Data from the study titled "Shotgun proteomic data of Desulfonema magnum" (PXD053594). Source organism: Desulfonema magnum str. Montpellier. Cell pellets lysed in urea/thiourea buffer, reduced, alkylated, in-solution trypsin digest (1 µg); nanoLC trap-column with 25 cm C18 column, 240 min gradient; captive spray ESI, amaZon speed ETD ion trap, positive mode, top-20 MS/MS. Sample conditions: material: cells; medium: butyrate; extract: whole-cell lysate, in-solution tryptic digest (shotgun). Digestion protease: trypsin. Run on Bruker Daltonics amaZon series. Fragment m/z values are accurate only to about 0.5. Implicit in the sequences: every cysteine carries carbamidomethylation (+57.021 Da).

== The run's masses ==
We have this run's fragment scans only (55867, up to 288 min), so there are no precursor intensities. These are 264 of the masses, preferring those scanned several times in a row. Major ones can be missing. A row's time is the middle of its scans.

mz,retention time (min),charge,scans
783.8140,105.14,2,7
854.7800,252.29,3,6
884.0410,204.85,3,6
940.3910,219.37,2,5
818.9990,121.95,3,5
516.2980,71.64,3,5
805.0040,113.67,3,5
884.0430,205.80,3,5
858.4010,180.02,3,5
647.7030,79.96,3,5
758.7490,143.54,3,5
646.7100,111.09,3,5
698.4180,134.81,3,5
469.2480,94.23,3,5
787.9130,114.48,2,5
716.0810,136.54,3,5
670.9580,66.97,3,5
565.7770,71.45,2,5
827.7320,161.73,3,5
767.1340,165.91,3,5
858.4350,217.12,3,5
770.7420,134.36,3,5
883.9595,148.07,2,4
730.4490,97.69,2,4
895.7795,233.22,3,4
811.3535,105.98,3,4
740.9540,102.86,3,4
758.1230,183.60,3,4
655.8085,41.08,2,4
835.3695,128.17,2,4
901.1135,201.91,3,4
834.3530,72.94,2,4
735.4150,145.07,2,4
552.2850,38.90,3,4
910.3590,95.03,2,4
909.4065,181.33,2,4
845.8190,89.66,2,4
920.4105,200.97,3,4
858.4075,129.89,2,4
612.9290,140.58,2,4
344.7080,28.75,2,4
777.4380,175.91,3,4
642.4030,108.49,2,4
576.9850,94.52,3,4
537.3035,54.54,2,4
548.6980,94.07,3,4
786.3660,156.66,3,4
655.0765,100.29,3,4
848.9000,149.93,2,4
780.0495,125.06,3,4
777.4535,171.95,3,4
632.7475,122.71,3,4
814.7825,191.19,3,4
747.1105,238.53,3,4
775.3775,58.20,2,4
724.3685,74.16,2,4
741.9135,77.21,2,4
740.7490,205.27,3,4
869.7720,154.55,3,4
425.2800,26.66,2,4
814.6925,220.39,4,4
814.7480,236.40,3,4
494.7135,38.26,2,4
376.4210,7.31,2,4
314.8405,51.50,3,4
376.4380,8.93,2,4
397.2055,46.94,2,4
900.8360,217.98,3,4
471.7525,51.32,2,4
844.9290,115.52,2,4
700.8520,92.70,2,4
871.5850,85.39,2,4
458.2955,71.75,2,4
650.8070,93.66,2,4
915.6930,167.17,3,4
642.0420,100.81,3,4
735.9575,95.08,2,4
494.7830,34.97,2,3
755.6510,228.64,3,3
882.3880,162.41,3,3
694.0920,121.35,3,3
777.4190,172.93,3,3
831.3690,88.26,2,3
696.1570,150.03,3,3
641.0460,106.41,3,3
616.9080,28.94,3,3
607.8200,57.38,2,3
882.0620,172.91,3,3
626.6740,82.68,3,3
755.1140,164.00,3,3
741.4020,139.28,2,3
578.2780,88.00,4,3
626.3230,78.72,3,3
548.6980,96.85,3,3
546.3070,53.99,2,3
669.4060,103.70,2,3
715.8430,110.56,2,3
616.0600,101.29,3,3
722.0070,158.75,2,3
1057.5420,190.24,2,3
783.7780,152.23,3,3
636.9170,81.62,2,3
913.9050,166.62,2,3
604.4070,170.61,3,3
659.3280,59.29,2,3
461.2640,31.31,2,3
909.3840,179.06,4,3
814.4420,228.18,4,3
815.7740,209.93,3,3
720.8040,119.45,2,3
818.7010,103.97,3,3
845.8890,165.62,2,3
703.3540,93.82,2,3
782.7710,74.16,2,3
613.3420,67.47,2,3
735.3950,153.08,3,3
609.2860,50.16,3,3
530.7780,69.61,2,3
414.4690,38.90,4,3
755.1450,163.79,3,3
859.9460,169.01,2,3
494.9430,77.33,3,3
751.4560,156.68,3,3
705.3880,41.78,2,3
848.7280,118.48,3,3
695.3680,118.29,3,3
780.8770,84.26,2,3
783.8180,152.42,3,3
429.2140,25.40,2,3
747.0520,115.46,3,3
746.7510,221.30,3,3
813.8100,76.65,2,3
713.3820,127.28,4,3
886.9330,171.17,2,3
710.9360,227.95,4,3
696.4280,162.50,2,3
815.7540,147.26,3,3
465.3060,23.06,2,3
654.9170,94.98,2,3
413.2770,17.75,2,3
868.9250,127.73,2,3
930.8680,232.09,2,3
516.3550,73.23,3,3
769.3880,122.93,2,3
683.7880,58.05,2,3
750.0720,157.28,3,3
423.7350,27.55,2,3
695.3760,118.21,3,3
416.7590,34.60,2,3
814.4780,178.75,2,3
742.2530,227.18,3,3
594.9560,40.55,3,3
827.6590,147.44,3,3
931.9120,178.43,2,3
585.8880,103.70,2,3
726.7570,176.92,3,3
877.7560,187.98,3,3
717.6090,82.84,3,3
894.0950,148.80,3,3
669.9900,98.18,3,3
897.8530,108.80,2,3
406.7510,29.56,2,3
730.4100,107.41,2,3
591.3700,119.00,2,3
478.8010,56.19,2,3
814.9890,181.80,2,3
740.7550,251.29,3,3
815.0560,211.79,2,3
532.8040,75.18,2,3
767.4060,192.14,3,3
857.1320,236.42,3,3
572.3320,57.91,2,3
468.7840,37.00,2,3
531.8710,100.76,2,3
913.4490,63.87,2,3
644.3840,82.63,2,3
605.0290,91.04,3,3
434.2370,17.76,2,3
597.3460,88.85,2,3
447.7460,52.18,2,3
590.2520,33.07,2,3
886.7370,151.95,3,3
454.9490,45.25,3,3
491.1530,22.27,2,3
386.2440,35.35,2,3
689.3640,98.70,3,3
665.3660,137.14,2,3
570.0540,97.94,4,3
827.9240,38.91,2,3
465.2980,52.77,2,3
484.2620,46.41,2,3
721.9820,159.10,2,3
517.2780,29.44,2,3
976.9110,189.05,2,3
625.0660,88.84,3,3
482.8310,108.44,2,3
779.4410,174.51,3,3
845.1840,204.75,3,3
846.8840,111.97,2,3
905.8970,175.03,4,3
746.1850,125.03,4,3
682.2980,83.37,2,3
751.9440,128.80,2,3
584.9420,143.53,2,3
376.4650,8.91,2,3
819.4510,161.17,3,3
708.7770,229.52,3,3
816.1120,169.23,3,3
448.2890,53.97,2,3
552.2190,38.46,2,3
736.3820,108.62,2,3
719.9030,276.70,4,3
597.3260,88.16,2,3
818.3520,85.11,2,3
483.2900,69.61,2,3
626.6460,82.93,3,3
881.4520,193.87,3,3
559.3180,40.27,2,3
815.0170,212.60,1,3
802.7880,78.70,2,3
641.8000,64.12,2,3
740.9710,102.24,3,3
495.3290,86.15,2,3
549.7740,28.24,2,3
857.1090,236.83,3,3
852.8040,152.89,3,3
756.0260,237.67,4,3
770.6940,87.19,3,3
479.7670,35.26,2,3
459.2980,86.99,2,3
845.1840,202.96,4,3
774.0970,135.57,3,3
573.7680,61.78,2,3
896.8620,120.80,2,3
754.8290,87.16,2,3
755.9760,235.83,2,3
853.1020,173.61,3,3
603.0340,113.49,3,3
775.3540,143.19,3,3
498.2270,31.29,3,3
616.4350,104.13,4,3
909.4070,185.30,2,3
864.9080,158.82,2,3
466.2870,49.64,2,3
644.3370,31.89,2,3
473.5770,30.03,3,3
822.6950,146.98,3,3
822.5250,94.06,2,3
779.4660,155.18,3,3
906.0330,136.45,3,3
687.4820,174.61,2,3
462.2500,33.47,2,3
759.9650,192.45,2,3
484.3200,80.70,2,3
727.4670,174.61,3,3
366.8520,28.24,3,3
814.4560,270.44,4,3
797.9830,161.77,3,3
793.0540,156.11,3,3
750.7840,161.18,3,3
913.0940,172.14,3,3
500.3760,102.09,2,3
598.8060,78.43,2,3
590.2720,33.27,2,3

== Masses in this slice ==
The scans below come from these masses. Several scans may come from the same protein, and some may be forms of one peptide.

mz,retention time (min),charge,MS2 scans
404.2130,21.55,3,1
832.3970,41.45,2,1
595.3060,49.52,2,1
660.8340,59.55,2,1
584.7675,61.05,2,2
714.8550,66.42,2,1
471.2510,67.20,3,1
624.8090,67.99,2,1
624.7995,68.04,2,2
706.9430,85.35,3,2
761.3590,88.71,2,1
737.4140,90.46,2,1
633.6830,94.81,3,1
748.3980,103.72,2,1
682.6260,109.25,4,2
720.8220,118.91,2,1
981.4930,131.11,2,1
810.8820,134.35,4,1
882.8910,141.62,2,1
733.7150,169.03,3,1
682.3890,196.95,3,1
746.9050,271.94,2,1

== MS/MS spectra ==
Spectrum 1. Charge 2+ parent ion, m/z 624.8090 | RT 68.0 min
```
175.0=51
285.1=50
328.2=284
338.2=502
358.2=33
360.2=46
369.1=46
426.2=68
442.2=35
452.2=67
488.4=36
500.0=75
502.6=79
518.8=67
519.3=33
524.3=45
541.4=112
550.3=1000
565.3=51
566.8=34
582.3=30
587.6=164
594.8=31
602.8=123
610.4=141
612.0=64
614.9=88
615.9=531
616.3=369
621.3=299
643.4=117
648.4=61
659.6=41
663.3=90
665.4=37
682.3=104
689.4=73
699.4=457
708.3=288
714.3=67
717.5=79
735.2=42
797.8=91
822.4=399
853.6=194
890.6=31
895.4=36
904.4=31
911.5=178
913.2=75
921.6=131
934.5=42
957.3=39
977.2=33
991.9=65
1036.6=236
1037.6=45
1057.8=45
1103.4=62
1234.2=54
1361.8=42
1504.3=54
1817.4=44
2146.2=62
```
Assignments:
y1+ 175.0
b3+ 328.2
y2+ 338.2
y8-H2O++ 452.2
y9++ 518.8
b5-NH3+ 524.3
b5+ 541.4
y4+ 550.3
b6-H2O+ 610.4
precursor-H2O++ 615.9
y5+ 621.3
b7-NH3+ 682.3
b7+ 699.4
y6+ 708.3
y7+ 822.4
y8-NH3+ 904.4
b9+ 911.5
y8+ 921.6
y9+ 1036.6
y9+ isotope 1037.6
Best match: VLDVNSAPDYR 99%
From: Ketol-acid reductoisomerase (ilvC, A0A975GLE7)

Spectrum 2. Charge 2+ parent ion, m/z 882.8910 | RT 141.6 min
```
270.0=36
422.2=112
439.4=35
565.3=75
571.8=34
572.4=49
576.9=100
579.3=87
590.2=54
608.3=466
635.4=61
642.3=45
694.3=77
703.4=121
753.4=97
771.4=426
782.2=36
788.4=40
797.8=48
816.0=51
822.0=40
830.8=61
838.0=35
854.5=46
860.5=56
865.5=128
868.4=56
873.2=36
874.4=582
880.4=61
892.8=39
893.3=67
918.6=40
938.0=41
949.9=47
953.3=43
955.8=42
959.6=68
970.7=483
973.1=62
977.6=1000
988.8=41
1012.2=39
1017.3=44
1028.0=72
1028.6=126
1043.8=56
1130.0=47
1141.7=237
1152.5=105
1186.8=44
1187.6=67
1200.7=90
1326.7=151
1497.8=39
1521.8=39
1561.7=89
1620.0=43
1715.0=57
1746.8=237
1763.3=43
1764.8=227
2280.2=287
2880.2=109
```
Assignments:
b5-NH3+ 422.2
b5+ 439.4
y5+ 565.3
b6-NH3+ 608.3
y6+ 694.3
b7-NH3+ 771.4
b7+ 788.4
y14++ 854.5
b8-NH3+ 868.4
y7+ 880.4
y8-H2O+ 959.6
y8+ 977.6
b10+ 1200.7
y10+ 1326.7
y12+ 1497.8
b13+ 1561.7
Best match: GPLGNWYPWETMEGK 99%
From: Dihydroorotate dehydrogenase B (NAD(+)), electron transfer subunit (pyrK1, A0A975GSU8)

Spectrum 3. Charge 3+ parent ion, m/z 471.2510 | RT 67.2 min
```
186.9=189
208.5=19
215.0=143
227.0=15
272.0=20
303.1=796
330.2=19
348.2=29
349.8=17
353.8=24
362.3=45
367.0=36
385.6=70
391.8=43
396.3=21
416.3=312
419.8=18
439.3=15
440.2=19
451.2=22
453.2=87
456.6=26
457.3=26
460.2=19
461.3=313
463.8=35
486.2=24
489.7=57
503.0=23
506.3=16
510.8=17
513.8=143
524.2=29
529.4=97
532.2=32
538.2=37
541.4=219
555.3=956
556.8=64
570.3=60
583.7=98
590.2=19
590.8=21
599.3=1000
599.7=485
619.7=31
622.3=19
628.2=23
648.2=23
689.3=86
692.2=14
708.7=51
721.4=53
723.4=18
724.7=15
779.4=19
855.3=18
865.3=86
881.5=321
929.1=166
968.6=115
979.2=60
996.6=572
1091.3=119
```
Assignments:
a2+ 186.9
b2+ 215.0
y3+ 303.1
b7++ 362.3
y4+ 416.3
b9-H2O++ 489.7
y9++ 513.8
y5+ 529.4
b10++ 555.3
b11++ 583.7
y11++ 599.3
b6+ 622.3
y6+ 689.3
b7+ 723.4
b8-H2O+ 865.3
b9+ 996.6
Best match: DVGNHVTCIIGAR 99%
From: Oxidoreductase domain-containing protein (dnm_073740, A0A975BTD4)

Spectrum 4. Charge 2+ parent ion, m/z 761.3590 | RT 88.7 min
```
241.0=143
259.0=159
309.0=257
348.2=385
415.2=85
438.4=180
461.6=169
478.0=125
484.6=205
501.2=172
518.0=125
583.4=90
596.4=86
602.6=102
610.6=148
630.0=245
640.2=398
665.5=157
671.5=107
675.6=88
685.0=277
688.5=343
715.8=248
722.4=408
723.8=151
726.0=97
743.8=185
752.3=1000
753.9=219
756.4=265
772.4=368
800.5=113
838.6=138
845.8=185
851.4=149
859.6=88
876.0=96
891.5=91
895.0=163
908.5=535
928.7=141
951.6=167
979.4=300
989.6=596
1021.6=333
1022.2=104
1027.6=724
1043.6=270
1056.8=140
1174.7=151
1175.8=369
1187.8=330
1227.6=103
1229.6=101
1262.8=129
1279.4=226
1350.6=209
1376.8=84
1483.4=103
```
Assignments:
y3+ 348.2
b4+ 501.2
b5-H2O+ 596.4
y12++ 640.2
y6+ 665.5
y7+ 722.4
precursor-H2O++ 752.3
b7+ 800.5
y8+ 851.4
y9+ 908.5
y10+ 1021.6
b10+ 1027.6
b11+ 1174.7
Best match: IEEELGEGAVFSNK 99%
From: Enolase (eno, A0A975GL54)

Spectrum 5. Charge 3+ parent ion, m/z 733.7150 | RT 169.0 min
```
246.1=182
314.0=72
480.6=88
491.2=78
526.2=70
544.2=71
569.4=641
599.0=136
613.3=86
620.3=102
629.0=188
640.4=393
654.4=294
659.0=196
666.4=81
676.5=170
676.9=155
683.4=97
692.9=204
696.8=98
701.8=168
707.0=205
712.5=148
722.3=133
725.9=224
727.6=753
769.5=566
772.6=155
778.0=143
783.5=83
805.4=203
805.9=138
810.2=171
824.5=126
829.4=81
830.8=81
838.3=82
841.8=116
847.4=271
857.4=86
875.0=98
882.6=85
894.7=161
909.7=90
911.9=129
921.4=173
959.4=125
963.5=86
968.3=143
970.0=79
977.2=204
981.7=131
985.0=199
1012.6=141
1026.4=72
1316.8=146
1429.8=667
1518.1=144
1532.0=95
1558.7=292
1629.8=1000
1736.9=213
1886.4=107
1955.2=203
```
Assignments:
y2+ 246.1
y5+ 569.4
y11++ 620.3
y6+ 640.4
b12++ 659.0
y12++ 676.5
y13++ 725.9
precursor-H2O+++ 727.6
y7+ 769.5
y15++ 805.4
b8-H2O+ 829.4
b8+ 847.4
y8+ 882.6
b18++ 977.2
b19++ 1012.6
b12+ 1316.8
b13+ 1429.8
b14+ 1558.7
b15+ 1629.8
Best match: EEMAEGTVILNEIEAPLIAR as its M+1 isotope 85%
From: Oxidoreductase domain-containing protein (dnm_073740, A0A975BTD4)

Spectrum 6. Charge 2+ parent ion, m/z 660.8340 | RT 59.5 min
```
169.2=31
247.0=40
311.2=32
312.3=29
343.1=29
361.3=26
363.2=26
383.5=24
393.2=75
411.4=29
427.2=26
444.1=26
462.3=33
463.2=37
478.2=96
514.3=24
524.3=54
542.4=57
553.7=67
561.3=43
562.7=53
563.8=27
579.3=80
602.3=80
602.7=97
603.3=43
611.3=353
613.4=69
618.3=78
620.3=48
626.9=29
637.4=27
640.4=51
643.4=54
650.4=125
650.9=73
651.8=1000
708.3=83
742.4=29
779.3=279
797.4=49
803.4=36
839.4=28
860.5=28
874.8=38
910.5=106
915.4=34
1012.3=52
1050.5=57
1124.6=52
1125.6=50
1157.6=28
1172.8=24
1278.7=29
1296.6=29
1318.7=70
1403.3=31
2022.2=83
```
Assignments:
a2+ 169.2
y3+ 363.2
b4-H2O+ 393.2
b4+ 411.4
y4+ 478.2
a5+ 514.3
b5-H2O+ 524.3
b5+ 542.4
y5-H2O+ 561.3
y10++ 562.7
y5+ 579.3
y11-H2O++ 602.3
y11++ 611.3
b6+ 613.4
precursor-H2O++ 651.8
y6+ 708.3
b7+ 742.4
y7+ 779.3
y8+ 910.5
y10+ 1124.6
Best match: VPLTMAETDSEK 99%
From: Oxidoreductase domain-containing protein (dnm_073740, A0A975BTD4)

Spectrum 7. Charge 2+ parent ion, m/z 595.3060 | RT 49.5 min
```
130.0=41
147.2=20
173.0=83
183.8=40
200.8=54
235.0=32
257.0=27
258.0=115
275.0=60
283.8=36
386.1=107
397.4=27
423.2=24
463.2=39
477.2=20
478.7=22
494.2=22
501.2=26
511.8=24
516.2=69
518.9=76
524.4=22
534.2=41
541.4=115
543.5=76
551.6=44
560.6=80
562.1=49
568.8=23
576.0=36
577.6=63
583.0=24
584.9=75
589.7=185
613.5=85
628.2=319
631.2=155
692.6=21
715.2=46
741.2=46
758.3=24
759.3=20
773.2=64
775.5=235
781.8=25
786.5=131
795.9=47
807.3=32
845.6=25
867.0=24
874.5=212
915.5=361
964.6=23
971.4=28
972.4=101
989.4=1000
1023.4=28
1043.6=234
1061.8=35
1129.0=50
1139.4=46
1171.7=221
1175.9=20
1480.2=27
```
Assignments:
y1+ 147.2
a2+ 173.0
y2-NH3+ 258.0
y3-H2O+ 386.1
b4-H2O+ 397.4
y4-NH3+ 524.4
y4+ 541.4
y5+ 628.2
b6-H2O+ 631.2
y6+ 775.5
b7+ 786.5
y7+ 874.5
b8+ 915.5
y8-NH3+ 972.4
y8+ 989.4
b9+ 1043.6
Best match: SLDVFSHEQK 99%
From: Uncharacterized protein (dnm_047790, A0A975BND6)

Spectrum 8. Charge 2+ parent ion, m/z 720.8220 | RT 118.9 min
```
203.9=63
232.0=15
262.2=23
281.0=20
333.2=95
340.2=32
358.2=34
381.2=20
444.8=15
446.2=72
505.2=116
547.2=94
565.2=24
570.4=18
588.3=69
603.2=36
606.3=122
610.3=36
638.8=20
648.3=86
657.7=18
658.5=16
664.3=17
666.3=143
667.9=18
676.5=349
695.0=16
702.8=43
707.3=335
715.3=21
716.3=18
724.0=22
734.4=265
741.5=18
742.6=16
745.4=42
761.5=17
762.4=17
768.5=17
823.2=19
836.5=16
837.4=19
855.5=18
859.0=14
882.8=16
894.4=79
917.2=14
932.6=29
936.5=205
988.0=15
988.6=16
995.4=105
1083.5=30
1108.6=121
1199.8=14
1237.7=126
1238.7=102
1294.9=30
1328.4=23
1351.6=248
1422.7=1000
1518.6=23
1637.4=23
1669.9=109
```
Assignments:
y4+ 333.2
b3-H2O+ 340.2
b3+ 358.2
y5+ 446.2
b4+ 505.2
y6+ 547.2
b5-H2O+ 588.3
b5+ 606.3
y7+ 707.3
b6+ 734.4
b7+ 894.4
y9+ 936.5
b8+ 995.4
y10+ 1083.5
b9+ 1108.6
b10+ 1237.7
b10+ isotope 1238.7
b12+ 1351.6
Best match: EIDFTQCTLEGGA 99%
From: Phosphohydrolase (dnm_085580, A0A975BWB5)

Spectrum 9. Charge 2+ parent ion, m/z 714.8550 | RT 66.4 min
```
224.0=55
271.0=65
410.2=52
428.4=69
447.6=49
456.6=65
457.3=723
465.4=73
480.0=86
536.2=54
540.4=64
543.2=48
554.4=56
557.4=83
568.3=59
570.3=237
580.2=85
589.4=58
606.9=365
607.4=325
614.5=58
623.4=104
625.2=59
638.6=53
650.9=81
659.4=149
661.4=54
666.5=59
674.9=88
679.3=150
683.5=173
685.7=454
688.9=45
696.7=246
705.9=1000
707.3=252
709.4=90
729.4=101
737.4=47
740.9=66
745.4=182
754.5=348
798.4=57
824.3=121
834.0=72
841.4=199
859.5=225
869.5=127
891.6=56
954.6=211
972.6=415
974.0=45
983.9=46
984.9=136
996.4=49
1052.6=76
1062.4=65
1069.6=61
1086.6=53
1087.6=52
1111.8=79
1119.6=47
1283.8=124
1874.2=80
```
Assignments:
b4-H2O+ 428.4
y4+ 457.3
b5-NH3+ 543.2
y5+ 570.3
y11++ 606.9
y6-NH3+ 666.5
y6+ 683.5
precursor-H2O++ 705.9
b7-NH3+ 729.4
y7-NH3+ 737.4
y7+ 754.5
b8-H2O+ 841.4
b8+ 859.5
y8+ 869.5
b9-H2O+ 954.6
b9+ 972.6
b10-NH3+ 1069.6
b10+ 1086.6
y10+ 1111.8
Best match: TDTQNDAIINPVK 99%
From: Uridine phosphorylase (dnm_055090, A0A975BQY8)

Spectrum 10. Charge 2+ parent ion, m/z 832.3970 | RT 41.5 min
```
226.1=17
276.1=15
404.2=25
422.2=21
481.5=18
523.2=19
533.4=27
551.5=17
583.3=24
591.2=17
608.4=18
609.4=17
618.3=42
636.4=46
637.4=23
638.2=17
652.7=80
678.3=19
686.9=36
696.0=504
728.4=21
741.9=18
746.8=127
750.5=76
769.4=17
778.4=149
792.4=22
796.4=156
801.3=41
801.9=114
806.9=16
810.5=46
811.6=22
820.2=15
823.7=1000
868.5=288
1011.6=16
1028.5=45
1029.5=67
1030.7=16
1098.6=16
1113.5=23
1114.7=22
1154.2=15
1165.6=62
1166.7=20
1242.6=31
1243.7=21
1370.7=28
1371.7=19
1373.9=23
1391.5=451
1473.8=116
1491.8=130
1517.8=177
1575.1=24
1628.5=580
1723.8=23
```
Assignments:
y3+ 422.2
y4-H2O+ 533.4
y9++ 583.3
b6-H2O+ 618.3
b6+ 636.4
b6+ isotope 637.4
y11-H2O++ 686.9
y11++ 696.0
b7-H2O+ 778.4
b7+ 796.4
precursor-H2O++ 823.7
y7+ 868.5
y8+ 1028.5
b10+ 1113.5
y9+ 1165.6
y9+ isotope 1166.7
b11+ 1242.6
b11+ isotope 1243.7
b12+ 1370.7
b12+ isotope 1371.7
y12-H2O+ 1473.8
y12+ 1491.8
b13+ 1517.8
Best match: ATTPQHCPGYEQFK 99%
From: Phosphohydrolase (dnm_085580, A0A975BWB5)

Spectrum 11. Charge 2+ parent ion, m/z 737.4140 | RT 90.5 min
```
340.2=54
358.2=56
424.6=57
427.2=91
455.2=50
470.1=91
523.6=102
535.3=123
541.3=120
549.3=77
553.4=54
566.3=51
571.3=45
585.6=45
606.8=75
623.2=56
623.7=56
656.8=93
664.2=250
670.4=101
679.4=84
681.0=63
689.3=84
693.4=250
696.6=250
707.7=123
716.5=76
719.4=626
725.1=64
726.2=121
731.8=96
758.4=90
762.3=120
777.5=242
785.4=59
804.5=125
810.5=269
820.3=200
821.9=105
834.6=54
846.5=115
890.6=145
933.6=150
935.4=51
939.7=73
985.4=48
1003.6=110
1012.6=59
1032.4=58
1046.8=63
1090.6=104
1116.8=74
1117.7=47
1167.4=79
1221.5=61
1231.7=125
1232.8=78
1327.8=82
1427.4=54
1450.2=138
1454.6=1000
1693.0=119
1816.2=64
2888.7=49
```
Assignments:
b3-H2O+ 340.2
b3+ 358.2
y4+ 535.3
b5-H2O+ 566.3
y5+ 664.2
b6-H2O+ 679.4
y6+ 777.5
b7+ 810.5
y7+ 890.6
b8+ 939.7
y8+ 1003.6
y9+ 1116.8
y9+ isotope 1117.7
y10+ 1231.7
y10+ isotope 1232.8
b11+ 1327.8
Best match: NKDLLILEEQMK 99%
From: Oxidoreductase domain-containing protein (dnm_073740, A0A975BTD4)

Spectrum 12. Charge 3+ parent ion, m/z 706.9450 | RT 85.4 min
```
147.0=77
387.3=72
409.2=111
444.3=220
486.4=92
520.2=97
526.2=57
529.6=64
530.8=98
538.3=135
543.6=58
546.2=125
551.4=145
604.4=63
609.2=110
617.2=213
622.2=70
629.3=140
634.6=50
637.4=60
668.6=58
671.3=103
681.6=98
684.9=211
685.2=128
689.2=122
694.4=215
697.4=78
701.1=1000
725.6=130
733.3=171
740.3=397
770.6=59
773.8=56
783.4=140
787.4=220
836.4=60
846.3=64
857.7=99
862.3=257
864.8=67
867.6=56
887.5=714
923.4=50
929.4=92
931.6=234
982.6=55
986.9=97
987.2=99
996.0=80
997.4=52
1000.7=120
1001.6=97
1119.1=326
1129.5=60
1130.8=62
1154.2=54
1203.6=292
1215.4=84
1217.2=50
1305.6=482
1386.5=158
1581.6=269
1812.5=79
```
Assignments:
y1+ 147.0
b3+ 387.3
y3+ 409.2
y7++ 444.3
y4-H2O+ 520.2
y4+ 538.3
b9-H2O++ 551.4
b5+ 604.4
b10++ 617.2
y10++ 629.3
b11-H2O++ or b11-NH3++ 681.6
y11-H2O++ 684.9
precursor-H2O+++ 701.1
b6+ 733.3
y6+ 740.3
b7+ 862.3
y7+ 887.5
b15++ 929.4
y15++ 931.6
b16++ 987.2
y8+ 1000.7
y8+ isotope 1001.6
b9+ 1119.1
y9+ 1129.5
b10-NH3+ 1215.4
y11+ 1386.5
b13+ 1581.6
Best match: CPECGEEKEIFSDEFDK 99%
From: Phosphohydrolase (dnm_085580, A0A975BWB5)

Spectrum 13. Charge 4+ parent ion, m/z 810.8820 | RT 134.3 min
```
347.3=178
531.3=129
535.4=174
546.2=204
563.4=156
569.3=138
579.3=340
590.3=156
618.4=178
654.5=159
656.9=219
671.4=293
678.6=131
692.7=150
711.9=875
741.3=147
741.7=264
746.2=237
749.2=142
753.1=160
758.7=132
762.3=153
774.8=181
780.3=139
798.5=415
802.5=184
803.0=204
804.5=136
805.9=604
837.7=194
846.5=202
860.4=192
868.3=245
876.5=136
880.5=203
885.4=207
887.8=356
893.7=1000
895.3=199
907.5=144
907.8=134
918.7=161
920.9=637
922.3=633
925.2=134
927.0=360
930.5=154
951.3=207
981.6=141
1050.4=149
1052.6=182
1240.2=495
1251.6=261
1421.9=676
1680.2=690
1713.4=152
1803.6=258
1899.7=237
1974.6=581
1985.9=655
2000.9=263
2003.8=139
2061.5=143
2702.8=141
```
Assignments:
y5+ or y11++ 656.9
b12++ 671.4
y13++ 749.2
b14++ 780.3
b15++ 837.7
y24+++ 893.7
y16++ 922.3
b11+ 1240.2
y17+ 1899.7
b19+ 1985.9
y18+ 2000.9
Best match: YVNSVTDKGFETGCDAIAGEEIKVDTFFK 90%
From: Uncharacterized protein (dnm_047790, A0A975BND6)

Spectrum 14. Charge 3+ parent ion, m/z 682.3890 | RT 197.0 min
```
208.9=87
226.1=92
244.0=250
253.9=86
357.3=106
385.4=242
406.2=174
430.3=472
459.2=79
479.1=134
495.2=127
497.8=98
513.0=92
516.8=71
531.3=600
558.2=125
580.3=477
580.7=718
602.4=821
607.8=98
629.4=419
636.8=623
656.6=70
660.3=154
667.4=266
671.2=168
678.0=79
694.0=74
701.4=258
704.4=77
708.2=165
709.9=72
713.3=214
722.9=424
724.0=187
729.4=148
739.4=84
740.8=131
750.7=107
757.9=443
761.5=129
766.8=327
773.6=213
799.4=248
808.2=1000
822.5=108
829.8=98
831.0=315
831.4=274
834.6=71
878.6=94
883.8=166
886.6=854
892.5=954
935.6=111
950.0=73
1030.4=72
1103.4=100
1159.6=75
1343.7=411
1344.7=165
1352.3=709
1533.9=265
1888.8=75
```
Assignments:
a4+ 357.3
y3+ 430.3
b5-H2O+ 495.2
y4+ 531.3
y11++ or b11++ 580.3
y5+ 602.4
y12++ 636.8
b6+ 660.3
y6+ 701.4
b14++ 722.9
b15++ 757.9
y14++ 766.8
b7+ 773.6
b16++ 808.2
y15++ 831.0
y16-H2O++ 878.6
b8+ or y8+ 886.6
b17-H2O++ 892.5
b18++ 950.0
Best match: GTLIQFLLSDAGQVATWPK 99%
From: Ketol-acid reductoisomerase (ilvC, A0A975GLE7)

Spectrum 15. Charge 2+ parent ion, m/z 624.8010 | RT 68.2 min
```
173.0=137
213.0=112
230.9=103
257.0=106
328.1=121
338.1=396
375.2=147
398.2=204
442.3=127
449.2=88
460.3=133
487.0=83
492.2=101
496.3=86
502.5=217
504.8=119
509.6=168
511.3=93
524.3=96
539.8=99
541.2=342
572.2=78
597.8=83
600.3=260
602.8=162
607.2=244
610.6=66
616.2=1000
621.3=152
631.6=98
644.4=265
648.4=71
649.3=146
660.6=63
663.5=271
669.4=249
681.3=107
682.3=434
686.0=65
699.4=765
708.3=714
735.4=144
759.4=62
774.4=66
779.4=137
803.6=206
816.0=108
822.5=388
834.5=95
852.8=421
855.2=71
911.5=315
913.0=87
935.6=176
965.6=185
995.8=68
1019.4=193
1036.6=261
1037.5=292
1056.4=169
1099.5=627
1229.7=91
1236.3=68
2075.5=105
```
Same precursor as scan 1 and at about the same time. The peaks in common include that scan's b5+, b7+, b9+, y2+, y5+, y6+, y7+ and y9+.
Assignments:
b2+ 213.0
b3+ 328.1
y2+ 338.1
b5-NH3+ 524.3
b5+ 541.2
a6+ 600.3
b6-H2O+ 610.6
precursor-H2O++ 616.2
y5+ 621.3
b7-H2O+ 681.3
b7-NH3+ 682.3
b7+ 699.4
y6+ 708.3
b8-NH3+ 779.4
y7+ 822.5
b9+ 911.5
y9-NH3+ 1019.4
y9+ 1036.6
b10-H2O+ 1056.4
Best match: VLDVNSAPDYR 99%
From: Ketol-acid reductoisomerase (ilvC, A0A975GLE7)

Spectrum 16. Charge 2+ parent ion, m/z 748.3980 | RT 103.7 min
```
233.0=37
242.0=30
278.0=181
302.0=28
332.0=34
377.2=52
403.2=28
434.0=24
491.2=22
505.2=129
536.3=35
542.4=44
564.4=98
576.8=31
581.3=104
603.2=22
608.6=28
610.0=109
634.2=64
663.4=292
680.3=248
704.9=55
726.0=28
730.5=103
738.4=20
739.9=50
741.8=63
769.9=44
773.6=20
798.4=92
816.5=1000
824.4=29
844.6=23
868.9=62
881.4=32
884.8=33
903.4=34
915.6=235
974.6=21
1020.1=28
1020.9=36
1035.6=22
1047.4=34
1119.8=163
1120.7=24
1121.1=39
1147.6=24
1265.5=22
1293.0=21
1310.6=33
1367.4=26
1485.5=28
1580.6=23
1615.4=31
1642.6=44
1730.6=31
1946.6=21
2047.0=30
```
Assignments:
b2+ 278.0
b3+ 377.2
y4+ 505.2
b5-NH3+ 564.4
b5+ 581.3
y11++ 610.0
b6-NH3+ 663.4
b6+ 680.3
y7-H2O+ 798.4
y7+ 816.5
y8+ 915.6
b9-NH3+ 974.6
y10+ 1119.8
y10+ isotope 1120.7
Best match: YNVGFVPTITEQK 99%
From: Dihydroorotate dehydrogenase B (NAD(+)), electron transfer subunit (pyrK1, A0A975GSU8)

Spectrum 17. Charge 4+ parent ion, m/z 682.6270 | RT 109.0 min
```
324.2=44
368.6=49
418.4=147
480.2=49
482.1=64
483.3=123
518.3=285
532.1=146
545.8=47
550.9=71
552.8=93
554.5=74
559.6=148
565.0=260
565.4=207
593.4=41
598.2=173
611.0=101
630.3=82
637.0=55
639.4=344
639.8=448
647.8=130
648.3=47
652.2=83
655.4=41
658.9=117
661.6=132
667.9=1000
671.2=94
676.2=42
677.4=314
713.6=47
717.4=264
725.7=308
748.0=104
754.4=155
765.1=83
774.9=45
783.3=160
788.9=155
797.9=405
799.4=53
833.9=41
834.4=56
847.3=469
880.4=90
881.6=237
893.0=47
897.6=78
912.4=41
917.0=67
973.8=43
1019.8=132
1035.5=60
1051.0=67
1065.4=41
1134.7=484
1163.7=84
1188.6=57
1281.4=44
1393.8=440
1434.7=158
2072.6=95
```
Assignments:
y6++ 368.6
y7++ 418.4
b10++ 518.3
y10++ or y16+++ 532.1
y17+++ 565.0
y18+++ 598.2
y12++ 611.0
y13-H2O++ or y19-H2O+++ 630.3
y13++ 639.8
b12++ 647.8
b6-H2O+ 648.3
y20+++ 655.4
y14-H2O++ 658.9
y14++ 667.9
b14++ 725.7
b15++ 754.4
b16++ 783.3
y16-NH3++ or y16-H2O++ 788.9
y16++ 797.9
y17++ 847.3
b10+ 1035.5
b11+ 1134.7
y11+ 1163.7
b13+ 1393.8
Best match: ATHLENVGNVVCVGGGTGVAVLHPITR 99%
From: Oxidoreductase domain-containing protein (dnm_073740, A0A975BTD4)

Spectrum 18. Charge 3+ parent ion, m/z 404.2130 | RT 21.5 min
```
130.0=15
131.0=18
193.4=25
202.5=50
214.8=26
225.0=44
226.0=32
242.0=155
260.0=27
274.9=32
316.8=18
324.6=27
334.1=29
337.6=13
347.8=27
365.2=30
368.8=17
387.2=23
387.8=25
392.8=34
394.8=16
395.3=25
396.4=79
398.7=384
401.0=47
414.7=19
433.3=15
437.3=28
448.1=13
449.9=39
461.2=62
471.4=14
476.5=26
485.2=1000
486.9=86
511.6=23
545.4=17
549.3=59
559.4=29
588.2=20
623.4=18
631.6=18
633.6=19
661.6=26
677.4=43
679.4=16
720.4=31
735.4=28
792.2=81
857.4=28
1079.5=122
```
Assignments:
y3++ 202.5
b2-NH3+ 225.0
b2+ 242.0
y4++ 260.0
y2+ 274.9
y5++ 324.6
y3-NH3+ 387.2
y7++ 449.9
y8++ 485.2
y9++ 549.3
y6+ 735.4
y9-H2O+ 1079.5
Best match: LQAYSEDEKK 99%
From: Oxidoreductase domain-containing protein (dnm_073740, A0A975BTD4)

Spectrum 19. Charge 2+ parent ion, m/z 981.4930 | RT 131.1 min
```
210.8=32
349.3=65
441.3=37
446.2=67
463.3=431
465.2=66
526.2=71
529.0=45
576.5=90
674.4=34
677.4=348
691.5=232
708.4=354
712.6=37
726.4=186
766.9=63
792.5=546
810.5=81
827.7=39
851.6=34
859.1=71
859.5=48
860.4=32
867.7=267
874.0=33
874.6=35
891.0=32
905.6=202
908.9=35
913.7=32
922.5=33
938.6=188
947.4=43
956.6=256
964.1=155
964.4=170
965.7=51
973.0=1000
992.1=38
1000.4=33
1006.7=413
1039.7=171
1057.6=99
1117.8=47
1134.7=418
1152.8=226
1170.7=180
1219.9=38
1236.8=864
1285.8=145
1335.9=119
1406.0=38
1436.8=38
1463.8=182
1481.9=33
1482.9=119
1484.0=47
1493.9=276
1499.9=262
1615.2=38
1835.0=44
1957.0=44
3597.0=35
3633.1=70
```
Assignments:
y3+ 349.3
a4+ 441.3
y4-NH3+ 446.2
y4+ 463.3
y5+ 576.5
y6+ 677.4
b7-H2O+ 708.4
b7+ 726.4
y7+ 792.5
b8-NH3+ 810.5
b8+ 827.7
y16-H2O++ 859.1
y8+ 905.6
b9-H2O+ 938.6
b9+ 956.6
y9+ 1006.7
b10-H2O+ 1039.7
b10+ 1057.6
y10-H2O+ 1117.8
b11-H2O+ 1152.8
b11+ 1170.7
y11+ 1236.8
b12+ 1285.8
y12+ 1335.9
y13+ 1436.8
b14-H2O+ 1481.9
b14-NH3+ 1482.9
b14-NH3+ isotope 1484.0
y14+ 1493.9
b14+ 1499.9
Best match: LNQIGTVTETLDTINMAK 99%
From: Enolase (eno, A0A975GL54)

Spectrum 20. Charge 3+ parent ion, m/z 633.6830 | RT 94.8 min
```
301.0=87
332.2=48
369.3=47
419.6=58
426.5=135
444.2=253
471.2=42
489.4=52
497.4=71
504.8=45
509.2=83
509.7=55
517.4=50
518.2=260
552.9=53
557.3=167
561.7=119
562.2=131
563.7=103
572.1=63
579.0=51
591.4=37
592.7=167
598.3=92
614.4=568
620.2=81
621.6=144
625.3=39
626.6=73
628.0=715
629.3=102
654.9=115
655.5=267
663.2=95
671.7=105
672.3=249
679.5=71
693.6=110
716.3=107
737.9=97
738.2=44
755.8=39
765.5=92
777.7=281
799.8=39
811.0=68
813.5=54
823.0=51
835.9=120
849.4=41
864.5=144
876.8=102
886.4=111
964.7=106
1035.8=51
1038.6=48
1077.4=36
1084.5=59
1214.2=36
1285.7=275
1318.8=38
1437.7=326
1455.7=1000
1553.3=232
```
Assignments:
b10++ 426.5
y4+ 444.2
b12-H2O++ 509.2
b12++ 518.2
b13-H2O++ 552.9
y5+ 557.3
b13++ 562.2
y6+ 614.4
precursor-H2O+++ 628.0
b15++ 672.3
b8+ 679.5
y17-H2O++ 813.5
y8+ 864.5
b19++ 876.8
b11+ 964.7
b12+ 1035.8
b14+ 1285.7
b16-H2O+ 1437.7
b16+ 1455.7
Best match: VGVAGAHSGDLASYGLPTVK 99%
From: Amino acid ABC transporter, substrate-binding protein (dnm_011280, A0A975GKZ2)

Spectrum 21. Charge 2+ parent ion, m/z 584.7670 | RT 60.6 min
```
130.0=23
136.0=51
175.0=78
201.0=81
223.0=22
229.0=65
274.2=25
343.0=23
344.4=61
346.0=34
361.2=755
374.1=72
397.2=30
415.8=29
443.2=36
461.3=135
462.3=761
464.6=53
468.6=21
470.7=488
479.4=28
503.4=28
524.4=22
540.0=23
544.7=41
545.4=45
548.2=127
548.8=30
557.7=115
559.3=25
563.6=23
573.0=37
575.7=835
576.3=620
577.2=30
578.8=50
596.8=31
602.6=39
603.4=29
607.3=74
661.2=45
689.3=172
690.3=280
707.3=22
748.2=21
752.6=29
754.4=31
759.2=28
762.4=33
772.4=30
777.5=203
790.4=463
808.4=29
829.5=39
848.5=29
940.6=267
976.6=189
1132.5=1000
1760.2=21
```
Assignments:
Imm-Y 136.0
y1+ 175.0
a2+ 201.0
b2+ 229.0
y6++ 346.0
y3+ 361.2
b3-H2O+ 374.1
b4-H2O+ 461.3
y4+ 462.3
y8++ 470.7
b4+ 479.4
precursor-H2O++ 575.7
b6-H2O+ 689.3
y6+ 690.3
b6+ 707.3
y7+ 777.5
b7-H2O+ 790.4
b7+ 808.4
y8+ 940.6
b9-H2O+ 976.6
Best match: EVYSDLTGER 99%
From: Ketol-acid reductoisomerase (ilvC, A0A975GLE7)

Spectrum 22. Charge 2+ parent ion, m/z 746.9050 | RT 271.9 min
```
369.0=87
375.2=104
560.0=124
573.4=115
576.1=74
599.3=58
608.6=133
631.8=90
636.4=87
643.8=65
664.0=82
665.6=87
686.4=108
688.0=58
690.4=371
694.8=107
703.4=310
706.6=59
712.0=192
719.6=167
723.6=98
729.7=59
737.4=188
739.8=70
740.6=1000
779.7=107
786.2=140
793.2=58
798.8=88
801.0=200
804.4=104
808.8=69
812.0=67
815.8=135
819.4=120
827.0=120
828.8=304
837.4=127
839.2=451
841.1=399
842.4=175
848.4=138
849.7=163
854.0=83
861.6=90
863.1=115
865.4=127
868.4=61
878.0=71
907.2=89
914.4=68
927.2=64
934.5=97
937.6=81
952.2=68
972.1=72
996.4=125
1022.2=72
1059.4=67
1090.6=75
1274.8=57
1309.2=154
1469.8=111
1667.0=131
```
Assignments: no assignments
Best match: unidentified

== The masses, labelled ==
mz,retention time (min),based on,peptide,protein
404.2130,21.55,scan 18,LQAYSEDEKK,Oxidoreductase domain-containing protein (A0A975BTD4)
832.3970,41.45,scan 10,ATTPQHCPGYEQFK,Phosphohydrolase (A0A975BWB5)
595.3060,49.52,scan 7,SLDVFSHEQK,Uncharacterized protein (A0A975BND6)
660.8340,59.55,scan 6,VPLTMAETDSEK,Oxidoreductase domain-containing protein (A0A975BTD4)
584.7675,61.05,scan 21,EVYSDLTGER,ilvC
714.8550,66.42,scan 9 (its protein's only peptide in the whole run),TDTQNDAIINPVK,Uridine phosphorylase (A0A975BQY8) (rests on one peptide)
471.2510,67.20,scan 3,DVGNHVTCIIGAR,Oxidoreductase domain-containing protein (A0A975BTD4)
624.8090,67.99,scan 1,VLDVNSAPDYR,ilvC
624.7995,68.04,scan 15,VLDVNSAPDYR,ilvC
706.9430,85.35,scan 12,CPECGEEKEIFSDEFDK,Phosphohydrolase (A0A975BWB5)
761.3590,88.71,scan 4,IEEELGEGAVFSNK,eno
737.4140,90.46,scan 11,NKDLLILEEQMK,Oxidoreductase domain-containing protein (A0A975BTD4)
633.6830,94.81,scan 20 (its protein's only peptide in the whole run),VGVAGAHSGDLASYGLPTVK,"Amino acid ABC transporter, substrate-binding protein (A0A975GKZ2) (rests on one peptide)"
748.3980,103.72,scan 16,YNVGFVPTITEQK,pyrK1
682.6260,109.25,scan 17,ATHLENVGNVVCVGGGTGVAVLHPITR,Oxidoreductase domain-containing protein (A0A975BTD4)
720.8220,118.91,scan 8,EIDFTQCTLEGGA,Phosphohydrolase (A0A975BWB5)
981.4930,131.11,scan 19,LNQIGTVTETLDTINMAK,eno
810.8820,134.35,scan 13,YVNSVTDKGFETGCDAIAGEEIKVDTFFK,Uncharacterized protein (A0A975BND6)
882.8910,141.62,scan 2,GPLGNWYPWETMEGK,pyrK1
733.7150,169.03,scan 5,EEMAEGTVILNEIEAPLIAR as its M+1 isotope,Oxidoreductase domain-containing protein (A0A975BTD4)
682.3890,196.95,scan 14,GTLIQFLLSDAGQVATWPK,ilvC
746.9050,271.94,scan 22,no label,-

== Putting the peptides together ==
- Scans 1, 14, 15 and 21: 3 peptides of Ketol-acid reductoisomerase (ilvC, A0A975GLE7). These scans cover residues 91-109, 204-213 and 308-318 of its 348 residues.
- Scans 2 and 16: 2 peptides of Dihydroorotate dehydrogenase B (NAD(+)), electron transfer subunit (pyrK1, A0A975GSU8). These scans cover residues 99-113 and 189-201 of its 281 residues.
- Scans 3, 5, 6, 11, 17 and 18: 6 peptides of Oxidoreductase domain-containing protein (dnm_073740, A0A975BTD4). These scans cover residues 8-27, 46-57, 93-119, 123-147 and 258-267 of its 278 residues.
- Scans 4 and 19: 2 peptides of Enolase (eno, A0A975GL54). These scans cover residues 337-354 and 406-419 of its 426 residues.
- Scans 7 and 13: 2 peptides of Uncharacterized protein (dnm_047790, A0A975BND6). These scans cover residues 52-80 and 115-124 of its 217 residues.
- Scans 8, 10 and 12: 3 peptides of Phosphohydrolase (dnm_085580, A0A975BWB5). These scans cover residues 2-15, 24-40 and 50-62 of its 62 residues.